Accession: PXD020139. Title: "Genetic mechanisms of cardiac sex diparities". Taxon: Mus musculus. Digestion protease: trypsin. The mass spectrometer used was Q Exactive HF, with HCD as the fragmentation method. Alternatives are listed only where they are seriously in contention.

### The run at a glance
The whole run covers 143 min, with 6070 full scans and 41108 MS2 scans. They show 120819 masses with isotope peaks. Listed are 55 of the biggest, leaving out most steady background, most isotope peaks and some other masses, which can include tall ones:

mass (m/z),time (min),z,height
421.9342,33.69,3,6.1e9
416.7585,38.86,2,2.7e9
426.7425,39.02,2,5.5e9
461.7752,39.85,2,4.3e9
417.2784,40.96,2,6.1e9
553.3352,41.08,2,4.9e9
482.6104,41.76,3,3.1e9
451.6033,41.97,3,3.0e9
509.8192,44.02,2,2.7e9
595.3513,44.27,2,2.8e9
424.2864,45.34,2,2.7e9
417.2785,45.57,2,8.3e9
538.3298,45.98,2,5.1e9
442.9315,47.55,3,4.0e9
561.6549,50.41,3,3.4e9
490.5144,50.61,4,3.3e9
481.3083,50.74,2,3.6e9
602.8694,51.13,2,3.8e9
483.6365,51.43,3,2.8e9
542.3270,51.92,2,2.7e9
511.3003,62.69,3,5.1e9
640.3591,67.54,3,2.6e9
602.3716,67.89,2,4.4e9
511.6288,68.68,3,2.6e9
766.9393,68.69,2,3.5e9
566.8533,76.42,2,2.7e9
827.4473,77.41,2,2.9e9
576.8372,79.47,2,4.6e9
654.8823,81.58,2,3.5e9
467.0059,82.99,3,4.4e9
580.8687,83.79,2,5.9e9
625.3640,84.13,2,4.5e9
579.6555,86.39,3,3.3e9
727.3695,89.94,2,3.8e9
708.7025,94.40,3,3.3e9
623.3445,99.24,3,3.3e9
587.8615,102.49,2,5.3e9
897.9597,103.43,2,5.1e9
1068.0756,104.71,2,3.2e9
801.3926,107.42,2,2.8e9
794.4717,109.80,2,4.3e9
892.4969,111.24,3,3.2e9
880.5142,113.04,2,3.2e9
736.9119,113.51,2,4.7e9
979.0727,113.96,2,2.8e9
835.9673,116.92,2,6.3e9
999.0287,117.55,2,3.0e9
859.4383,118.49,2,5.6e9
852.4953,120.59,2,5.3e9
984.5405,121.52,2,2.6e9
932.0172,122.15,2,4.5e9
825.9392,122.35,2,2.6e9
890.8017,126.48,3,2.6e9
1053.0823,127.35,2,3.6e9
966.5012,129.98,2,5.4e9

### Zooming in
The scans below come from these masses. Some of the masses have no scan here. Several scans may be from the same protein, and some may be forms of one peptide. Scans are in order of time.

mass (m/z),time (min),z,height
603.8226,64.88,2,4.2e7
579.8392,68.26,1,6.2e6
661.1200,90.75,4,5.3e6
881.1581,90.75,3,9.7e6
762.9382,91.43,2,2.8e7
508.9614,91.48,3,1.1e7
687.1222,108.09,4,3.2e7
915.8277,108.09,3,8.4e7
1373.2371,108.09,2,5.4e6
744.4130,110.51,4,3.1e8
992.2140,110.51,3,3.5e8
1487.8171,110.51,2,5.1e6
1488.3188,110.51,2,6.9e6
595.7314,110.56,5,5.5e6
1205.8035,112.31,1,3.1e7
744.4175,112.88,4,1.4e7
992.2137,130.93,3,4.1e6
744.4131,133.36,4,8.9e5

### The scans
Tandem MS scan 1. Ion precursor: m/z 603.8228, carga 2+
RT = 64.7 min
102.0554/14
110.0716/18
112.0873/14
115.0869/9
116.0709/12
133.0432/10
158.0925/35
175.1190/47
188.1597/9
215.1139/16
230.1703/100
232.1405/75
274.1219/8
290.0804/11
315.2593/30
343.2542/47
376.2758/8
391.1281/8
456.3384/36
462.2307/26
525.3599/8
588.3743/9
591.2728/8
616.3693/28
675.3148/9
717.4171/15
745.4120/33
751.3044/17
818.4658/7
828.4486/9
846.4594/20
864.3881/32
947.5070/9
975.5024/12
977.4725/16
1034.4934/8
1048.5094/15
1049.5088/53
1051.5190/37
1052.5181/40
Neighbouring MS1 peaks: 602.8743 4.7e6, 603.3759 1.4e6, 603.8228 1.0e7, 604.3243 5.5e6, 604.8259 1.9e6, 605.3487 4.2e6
Ions assigned: {"102.0554": "immonium E", "112.0873": "immonium R-NH3", "133.0432": "immonium C(cam)", "158.0925": "y1-NH3+", "175.1190": "y1+", "215.1139": "y2-NH3+", "230.1703": "cleaved tag", "232.1405": "y2+", "274.1219": "int LC[+57.0215]", "290.0804": "int C[+57.0215]E", "315.2593": "a1+", "343.2542": "b1+", "391.1281": "int C[+57.0215]ET", "456.3384": "b2+", "462.2307": "y4+", "588.3743": "a3+", "591.2728": "y5+", "616.3693": "b3+", "717.4171": "a4+", "745.4120": "b4+", "751.3044": "y6+", "818.4658": "a5+", "828.4486": "b5-H2O+", "846.4594": "b5+", "864.3881": "y7+", "947.5070": "a6+", "975.5024": "b6+"}
Proposed peptide: [+229.1629]-LLC[+57.0215]ETEGR (0.99)
From: Myosin-binding protein C, cardiac-type (Mybpc3, O70468)

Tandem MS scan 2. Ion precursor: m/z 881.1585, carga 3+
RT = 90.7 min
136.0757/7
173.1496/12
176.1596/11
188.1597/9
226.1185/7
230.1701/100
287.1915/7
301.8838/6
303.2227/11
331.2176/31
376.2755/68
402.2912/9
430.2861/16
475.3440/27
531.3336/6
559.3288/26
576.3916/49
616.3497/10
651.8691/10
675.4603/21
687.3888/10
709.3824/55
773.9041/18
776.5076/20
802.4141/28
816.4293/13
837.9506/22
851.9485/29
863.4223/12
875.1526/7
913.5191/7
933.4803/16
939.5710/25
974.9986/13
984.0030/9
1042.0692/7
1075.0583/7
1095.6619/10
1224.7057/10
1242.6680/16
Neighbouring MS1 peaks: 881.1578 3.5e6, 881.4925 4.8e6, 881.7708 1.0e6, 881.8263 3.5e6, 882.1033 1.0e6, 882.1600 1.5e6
Ions assigned: {"136.0757": "immonium Y", "230.1701": "cleaved tag", "303.2227": "a1+", "331.2176": "b1+", "376.2755": "y1+", "402.2912": "a2+", "430.2861": "b2+", "475.3440": "y2+", "531.3336": "a3+", "559.3288": "b3+", "576.3916": "y3+", "616.3497": "b4+", "651.8691": "b8++", "675.4603": "y4+", "687.3888": "b5+", "709.3824": "b9++", "773.9041": "b10++", "776.5076": "y5+", "802.4141": "b11++", "816.4293": "b6+", "851.9485": "b12++", "875.1526": "parent-H2O+++", "913.5191": "y12++", "933.4803": "b13++", "939.5710": "y6+", "974.9986": "b14-H2O++", "984.0030": "b14++", "1042.0692": "y15++", "1075.0583": "b16-H2O++", "1095.6619": "y8+", "1224.7057": "y9+"}
Proposed peptide: [+229.1629]-TVEGAEK[+229.1629]EDEGVYTVTVK[+229.1629] (0.99)
From: Myosin-binding protein C, cardiac-type (Mybpc3, O70468)

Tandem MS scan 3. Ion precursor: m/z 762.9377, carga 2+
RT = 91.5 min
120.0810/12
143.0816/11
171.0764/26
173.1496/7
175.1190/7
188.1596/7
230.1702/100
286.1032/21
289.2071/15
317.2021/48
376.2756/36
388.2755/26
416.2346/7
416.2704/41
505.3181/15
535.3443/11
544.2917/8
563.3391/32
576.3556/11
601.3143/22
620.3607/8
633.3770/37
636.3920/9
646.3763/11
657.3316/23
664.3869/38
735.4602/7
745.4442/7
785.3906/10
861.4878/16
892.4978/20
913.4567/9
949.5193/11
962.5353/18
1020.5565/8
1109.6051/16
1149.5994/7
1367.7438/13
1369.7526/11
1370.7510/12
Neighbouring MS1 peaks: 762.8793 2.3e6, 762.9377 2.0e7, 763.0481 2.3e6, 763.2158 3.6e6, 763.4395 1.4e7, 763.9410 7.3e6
Ions assigned: {"120.0810": "immonium F", "230.1702": "cleaved tag", "289.2071": "a1+", "317.2021": "b1+", "376.2756": "y1+", "388.2755": "a2+", "416.2704": "b2+", "505.3181": "y2+", "535.3443": "a3+", "563.3391": "b3+", "576.3556": "y3+", "633.3770": "y4+", "636.3920": "a4+", "646.3763": "b4-H2O+", "664.3869": "b4+", "745.4442": "b5-H2O+", "861.4878": "y6+", "892.4978": "b6+", "949.5193": "b7+", "962.5353": "y7+", "1020.5565": "b8+", "1109.6051": "y8+", "1149.5994": "b9+"}
Proposed peptide: [+229.1629]-SVFTVEGAEK[+229.1629] (0.99)
From: Myosin-binding protein C, cardiac-type (Mybpc3, O70468)

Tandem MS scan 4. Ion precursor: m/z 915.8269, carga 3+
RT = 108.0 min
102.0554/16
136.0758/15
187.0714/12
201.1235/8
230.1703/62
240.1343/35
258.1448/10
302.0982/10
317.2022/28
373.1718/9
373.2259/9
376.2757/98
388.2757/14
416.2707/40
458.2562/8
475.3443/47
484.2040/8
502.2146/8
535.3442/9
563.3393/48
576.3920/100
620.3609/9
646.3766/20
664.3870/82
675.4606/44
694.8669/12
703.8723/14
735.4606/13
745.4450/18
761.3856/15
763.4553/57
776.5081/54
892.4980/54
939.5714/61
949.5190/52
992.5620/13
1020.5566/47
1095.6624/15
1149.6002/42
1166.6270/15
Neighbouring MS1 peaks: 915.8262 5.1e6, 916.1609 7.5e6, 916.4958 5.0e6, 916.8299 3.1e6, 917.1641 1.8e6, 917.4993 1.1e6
Against scan 2, the neutral mass is about 104.01 Da heavier. The peaks in common include scan 2's y1+, y2+, y3+, y4+, y5+, y6+ and y8+. Moved by the same mass, divided by the ion's charge: scan 2's b8++ to 703.8723 (b11++ here), b9++ to 761.3856 (b12++ here).
Ions assigned: {"102.0554": "immonium E", "136.0758": "immonium Y", "230.1703": "cleaved tag", "302.0982": "int DEG", "376.2757": "y1+", "475.3443": "y2+", "576.3920": "y3+", "675.4606": "y4+", "694.8669": "b11-H2O++", "703.8723": "b11++", "761.3856": "b12++", "776.5081": "y5+", "939.5714": "y6+", "1095.6624": "y8+"}
Proposed peptide: SVFTVEGAEK[+229.1629]EDEGVYTVTVK[+229.1629] (0.90)
From: Myosin-binding protein C, cardiac-type (Mybpc3, O70468)

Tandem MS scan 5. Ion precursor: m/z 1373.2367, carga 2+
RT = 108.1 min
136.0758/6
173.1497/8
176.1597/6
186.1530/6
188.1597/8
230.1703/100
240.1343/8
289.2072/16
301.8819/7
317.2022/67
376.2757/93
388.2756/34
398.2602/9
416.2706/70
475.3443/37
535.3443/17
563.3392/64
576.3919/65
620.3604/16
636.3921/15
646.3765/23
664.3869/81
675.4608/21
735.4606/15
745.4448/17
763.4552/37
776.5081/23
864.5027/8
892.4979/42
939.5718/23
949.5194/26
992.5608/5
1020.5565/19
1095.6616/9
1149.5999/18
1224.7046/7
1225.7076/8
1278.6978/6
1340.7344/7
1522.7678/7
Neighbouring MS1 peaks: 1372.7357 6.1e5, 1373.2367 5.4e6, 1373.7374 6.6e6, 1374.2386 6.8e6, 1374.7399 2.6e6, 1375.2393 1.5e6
Same neutral mass as scan 4, at another charge and at about the same time. The peaks in common include that scan's y1+, y2+, y3+, y4+, y5+, y6+ and y8+.
Ions assigned: {"136.0758": "immonium Y", "230.1703": "cleaved tag", "376.2757": "y1+", "475.3443": "y2+", "576.3919": "y3+", "675.4608": "y4+", "776.5081": "y5+", "939.5718": "y6+", "1095.6616": "y8+", "1224.7046": "y9+", "1225.7076": "y9+ iso1"}
Proposed peptide: SVFTVEGAEK[+229.1629]EDEGVYTVTVK[+229.1629] (0.90)
From: Myosin-binding protein C, cardiac-type (Mybpc3, O70468)

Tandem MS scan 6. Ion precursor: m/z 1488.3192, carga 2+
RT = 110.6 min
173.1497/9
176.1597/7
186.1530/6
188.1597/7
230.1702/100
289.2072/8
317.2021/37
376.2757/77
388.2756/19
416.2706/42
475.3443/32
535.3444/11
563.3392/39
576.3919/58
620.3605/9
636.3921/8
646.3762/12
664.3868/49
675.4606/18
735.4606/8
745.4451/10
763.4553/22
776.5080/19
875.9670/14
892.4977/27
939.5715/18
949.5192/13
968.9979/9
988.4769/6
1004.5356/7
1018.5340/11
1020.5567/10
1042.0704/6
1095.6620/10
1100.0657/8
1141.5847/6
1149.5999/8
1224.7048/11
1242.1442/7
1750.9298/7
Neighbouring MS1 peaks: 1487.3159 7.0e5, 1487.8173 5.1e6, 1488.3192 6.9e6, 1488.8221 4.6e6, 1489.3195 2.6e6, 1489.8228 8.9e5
Ions assigned: {"230.1702": "cleaved tag", "289.2072": "a1+", "317.2021": "b1+", "376.2757": "y1+", "388.2756": "a2+", "416.2706": "b2+", "475.3443": "y2+", "535.3444": "a3+", "563.3392": "b3+", "576.3919": "y3+", "636.3921": "a4+", "646.3762": "b4-H2O+", "664.3868": "b4+", "675.4606": "y4+", "735.4606": "a5+", "745.4451": "b5-H2O+", "763.4553": "b5+", "776.5080": "y5+", "875.9670": "b12++", "892.4977": "b6+", "939.5715": "y6+", "949.5192": "b7+", "968.9979": "b14++", "1018.5340": "b15++", "1020.5567": "b8+", "1042.0704": "y15++", "1095.6620": "y8+", "1100.0657": "b16++", "1141.5847": "b17-H2O++", "1149.5999": "b9+", "1224.7048": "y9+", "1242.1442": "b19-NH3++", "1750.9298": "b12+"}
Proposed peptide: [+229.1629]-SVFTVEGAEK[+229.1629]EDEGVYTVTVK[+229.1629] selected as M+1 (0.99)
From: Myosin-binding protein C, cardiac-type (Mybpc3, O70468)

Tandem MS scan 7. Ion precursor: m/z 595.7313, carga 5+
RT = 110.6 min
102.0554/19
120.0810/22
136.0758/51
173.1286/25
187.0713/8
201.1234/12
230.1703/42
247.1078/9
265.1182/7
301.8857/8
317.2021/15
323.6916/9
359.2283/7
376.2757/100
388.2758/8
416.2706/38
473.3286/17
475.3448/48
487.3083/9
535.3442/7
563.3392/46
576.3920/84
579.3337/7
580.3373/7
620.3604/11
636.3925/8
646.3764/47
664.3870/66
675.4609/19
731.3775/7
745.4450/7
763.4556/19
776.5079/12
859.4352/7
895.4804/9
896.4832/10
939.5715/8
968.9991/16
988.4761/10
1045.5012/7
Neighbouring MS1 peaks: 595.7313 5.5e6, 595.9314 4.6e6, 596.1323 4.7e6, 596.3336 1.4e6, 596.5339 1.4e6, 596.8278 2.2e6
Relative to scan 4, this peptide measures about 229.16 Da heavier. The peaks in common include that scan's y1+, y2+, y3+, y4+, y5+ and y6+.
Ions assigned: {"102.0554": "immonium E", "120.0810": "immonium F", "136.0758": "immonium Y", "173.1286": "int TV-CO", "187.0713": "int EG", "201.1234": "int TV", "230.1703": "cleaved tag", "247.1078": "int YT-H2O", "265.1182": "int YT", "317.2021": "b1+", "376.2757": "y1+", "388.2758": "a2+", "416.2706": "b2+", "475.3448": "y2+", "487.3083": "int EK[+229.1629]", "535.3442": "a3+", "563.3392": "b3+", "576.3920": "y3+", "636.3925": "a4+", "646.3764": "b4-H2O+", "664.3870": "b4+", "675.4609": "y4+", "731.3775": "int EK[+229.1629]ED", "745.4450": "b5-H2O+", "763.4556": "b5+", "776.5079": "y5+", "939.5715": "y6+", "968.9991": "b14++"}
Proposed peptide: [+229.1629]-SVFTVEGAEK[+229.1629]EDEGVYTVTVK[+229.1629] (0.99)
From: Myosin-binding protein C, cardiac-type (Mybpc3, O70468)

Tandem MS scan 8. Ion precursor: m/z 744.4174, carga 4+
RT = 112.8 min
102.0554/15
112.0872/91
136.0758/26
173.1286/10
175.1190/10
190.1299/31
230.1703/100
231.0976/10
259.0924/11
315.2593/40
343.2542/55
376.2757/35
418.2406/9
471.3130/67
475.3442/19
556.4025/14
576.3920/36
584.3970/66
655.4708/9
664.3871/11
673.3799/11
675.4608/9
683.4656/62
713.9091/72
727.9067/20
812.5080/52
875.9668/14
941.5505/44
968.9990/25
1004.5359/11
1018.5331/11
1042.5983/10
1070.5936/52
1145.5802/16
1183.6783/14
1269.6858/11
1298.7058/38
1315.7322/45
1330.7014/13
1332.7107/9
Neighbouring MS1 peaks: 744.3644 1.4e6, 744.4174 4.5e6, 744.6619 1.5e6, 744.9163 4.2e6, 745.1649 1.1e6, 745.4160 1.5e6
Same neutral mass as scan 7, at another charge, but 2 min later. The peaks in common include that scan's b4+, b14++, y1+, y2+, y3+ and y4+.
Ions assigned: {"102.0554": "immonium E", "136.0758": "immonium Y", "230.1703": "cleaved tag", "376.2757": "y1+", "475.3442": "y2+", "576.3920": "y3+", "664.3871": "b4+", "675.4608": "y4+", "875.9668": "b12++", "968.9990": "b14++", "1018.5331": "b15++"}
Proposed peptide: [+229.1629]-SVFTVEGAEK[+229.1629]EDEGVYTVTVK[+229.1629] (0.90)
From: Myosin-binding protein C, cardiac-type (Mybpc3, O70468)

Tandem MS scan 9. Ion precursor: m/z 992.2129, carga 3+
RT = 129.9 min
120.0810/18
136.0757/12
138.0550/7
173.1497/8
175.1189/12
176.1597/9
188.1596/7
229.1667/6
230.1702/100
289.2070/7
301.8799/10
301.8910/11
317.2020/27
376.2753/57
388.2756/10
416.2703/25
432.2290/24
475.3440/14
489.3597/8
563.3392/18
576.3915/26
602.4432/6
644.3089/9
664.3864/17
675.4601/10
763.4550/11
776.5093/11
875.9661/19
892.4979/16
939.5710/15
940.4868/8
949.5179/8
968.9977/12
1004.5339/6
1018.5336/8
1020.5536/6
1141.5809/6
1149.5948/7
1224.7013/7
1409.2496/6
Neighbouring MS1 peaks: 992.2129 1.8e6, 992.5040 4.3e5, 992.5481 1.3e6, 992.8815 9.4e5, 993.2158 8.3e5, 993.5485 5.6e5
The same neutral mass as scan 7, at another charge, but 19 min later. The peaks in common include that scan's b5+, b14++, y1+, y2+, y3+, y4+, y5+ and y6+.
Ions assigned: {"120.0810": "immonium F", "136.0757": "immonium Y", "230.1702": "cleaved tag", "289.2070": "a1+", "317.2020": "b1+", "376.2753": "y1+", "388.2756": "a2+", "416.2703": "b2+", "475.3440": "y2+", "563.3392": "b3+", "576.3915": "y3+", "664.3864": "b4+", "675.4601": "y4+", "763.4550": "b5+", "776.5093": "y5+", "875.9661": "b12++", "892.4979": "b6+", "939.5710": "y6+", "940.4868": "b13++", "949.5179": "b7+", "968.9977": "b14++", "1018.5336": "b15++", "1020.5536": "b8+", "1141.5809": "b17-H2O++", "1149.5948": "b9+", "1224.7013": "y9+"}
Proposed peptide: [+229.1629]-SVFTVEGAEK[+229.1629]EDEGVYTVTVK[+229.1629] (0.99)
From: Myosin-binding protein C, cardiac-type (Mybpc3, O70468)

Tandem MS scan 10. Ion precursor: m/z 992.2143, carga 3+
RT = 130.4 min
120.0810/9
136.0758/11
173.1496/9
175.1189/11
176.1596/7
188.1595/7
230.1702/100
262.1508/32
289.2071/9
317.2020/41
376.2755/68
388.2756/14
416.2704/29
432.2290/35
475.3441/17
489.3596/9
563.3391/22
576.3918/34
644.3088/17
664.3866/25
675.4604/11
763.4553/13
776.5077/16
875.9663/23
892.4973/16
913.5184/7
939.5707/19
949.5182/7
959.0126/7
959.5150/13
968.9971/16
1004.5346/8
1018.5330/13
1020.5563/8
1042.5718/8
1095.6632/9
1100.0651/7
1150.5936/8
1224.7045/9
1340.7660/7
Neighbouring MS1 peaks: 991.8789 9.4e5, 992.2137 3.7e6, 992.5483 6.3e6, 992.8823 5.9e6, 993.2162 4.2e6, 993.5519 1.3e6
Same neutral mass as scan 7, in a different charge state, but 20 min later. Recurring here: scan 7's b5+, b14++, y1+, y2+, y3+, y4+, y5+ and y6+.
Ions assigned: {"120.0810": "immonium F", "136.0758": "immonium Y", "230.1702": "cleaved tag", "289.2071": "a1+", "317.2020": "b1+", "376.2755": "y1+", "388.2756": "a2+", "416.2704": "b2+", "475.3441": "y2+", "563.3391": "b3+", "576.3918": "y3+", "664.3866": "b4+", "675.4604": "y4+", "763.4553": "b5+", "776.5077": "y5+", "875.9663": "b12++", "892.4973": "b6+", "913.5184": "y12++", "939.5707": "y6+", "949.5182": "b7+", "968.9971": "b14++", "1018.5330": "b15++", "1020.5563": "b8+", "1095.6632": "y8+", "1100.0651": "b16++", "1150.5936": "b17++", "1224.7045": "y9+"}
Proposed peptide: [+229.1629]-SVFTVEGAEK[+229.1629]EDEGVYTVTVK[+229.1629] (0.99)
From: Myosin-binding protein C, cardiac-type (Mybpc3, O70468)

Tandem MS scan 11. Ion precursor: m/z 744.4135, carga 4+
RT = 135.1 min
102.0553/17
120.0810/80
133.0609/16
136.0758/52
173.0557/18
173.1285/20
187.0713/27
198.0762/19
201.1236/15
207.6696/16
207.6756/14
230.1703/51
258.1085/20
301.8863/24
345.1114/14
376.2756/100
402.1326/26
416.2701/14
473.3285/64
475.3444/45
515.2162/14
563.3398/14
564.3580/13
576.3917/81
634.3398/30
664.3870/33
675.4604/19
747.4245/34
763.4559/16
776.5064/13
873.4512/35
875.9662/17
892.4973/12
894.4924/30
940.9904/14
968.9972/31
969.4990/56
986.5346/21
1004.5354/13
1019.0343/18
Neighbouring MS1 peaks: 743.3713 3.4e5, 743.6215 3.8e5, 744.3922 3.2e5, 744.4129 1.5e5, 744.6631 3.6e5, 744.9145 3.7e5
The same neutral mass as scan 10, in a different charge state, but 5 min later. The peaks in common include that scan's b6+, b12++, b14++, y1+, y2+, y3+, y4+ and y5+.
Ions assigned: {"102.0553": "immonium E", "120.0810": "immonium F", "136.0758": "immonium Y", "173.1285": "int TV-CO", "187.0713": "int EG", "201.1236": "int TV", "230.1703": "cleaved tag", "258.1085": "int EGA", "376.2756": "y1+", "416.2701": "b2+", "475.3444": "y2+", "563.3398": "b3+", "576.3917": "y3+", "664.3870": "b4+", "675.4604": "y4+", "763.4559": "b5+", "776.5064": "y5+", "875.9662": "b12++", "892.4973": "b6+", "968.9972": "b14++", "969.4990": "b14++ iso1"}
Proposed peptide: [+229.1629]-SVFTVEGAEK[+229.1629]EDEGVYTVTVK[+229.1629] (0.99)
From: Myosin-binding protein C, cardiac-type (Mybpc3, O70468)

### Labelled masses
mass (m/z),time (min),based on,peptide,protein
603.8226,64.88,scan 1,[+229.1629]-LLC[+57.0215]ETEGR,Mybpc3
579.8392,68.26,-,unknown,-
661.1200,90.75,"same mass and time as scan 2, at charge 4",[+229.1629]-TVEGAEK[+229.1629]EDEGVYTVTVK[+229.1629],Mybpc3
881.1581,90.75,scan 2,[+229.1629]-TVEGAEK[+229.1629]EDEGVYTVTVK[+229.1629],Mybpc3
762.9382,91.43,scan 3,[+229.1629]-SVFTVEGAEK[+229.1629],Mybpc3
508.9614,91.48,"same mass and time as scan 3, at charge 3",[+229.1629]-SVFTVEGAEK[+229.1629],Mybpc3
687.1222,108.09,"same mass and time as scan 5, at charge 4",SVFTVEGAEK[+229.1629]EDEGVYTVTVK[+229.1629],Mybpc3
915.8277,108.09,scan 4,SVFTVEGAEK[+229.1629]EDEGVYTVTVK[+229.1629],Mybpc3
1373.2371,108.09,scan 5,SVFTVEGAEK[+229.1629]EDEGVYTVTVK[+229.1629],Mybpc3
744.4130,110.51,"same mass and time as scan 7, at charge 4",[+229.1629]-SVFTVEGAEK[+229.1629]EDEGVYTVTVK[+229.1629],Mybpc3
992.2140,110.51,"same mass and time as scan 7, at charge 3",[+229.1629]-SVFTVEGAEK[+229.1629]EDEGVYTVTVK[+229.1629],Mybpc3
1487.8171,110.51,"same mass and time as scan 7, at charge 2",[+229.1629]-SVFTVEGAEK[+229.1629]EDEGVYTVTVK[+229.1629],Mybpc3
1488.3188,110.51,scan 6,[+229.1629]-SVFTVEGAEK[+229.1629]EDEGVYTVTVK[+229.1629] selected as M+1,Mybpc3
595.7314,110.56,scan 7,[+229.1629]-SVFTVEGAEK[+229.1629]EDEGVYTVTVK[+229.1629],Mybpc3
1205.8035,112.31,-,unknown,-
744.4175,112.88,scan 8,[+229.1629]-SVFTVEGAEK[+229.1629]EDEGVYTVTVK[+229.1629],Mybpc3
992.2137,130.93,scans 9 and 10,[+229.1629]-SVFTVEGAEK[+229.1629]EDEGVYTVTVK[+229.1629],Mybpc3
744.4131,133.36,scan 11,[+229.1629]-SVFTVEGAEK[+229.1629]EDEGVYTVTVK[+229.1629],Mybpc3

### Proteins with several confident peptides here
- Scans 1, 2, 3, 4, 5, 6, 7, 8, 9, 10 and 11: 4 peptides of Myosin-binding protein C, cardiac-type (Mybpc3, O70468). These scans cover residues 713-720 and 730-750 of its 1270 residues.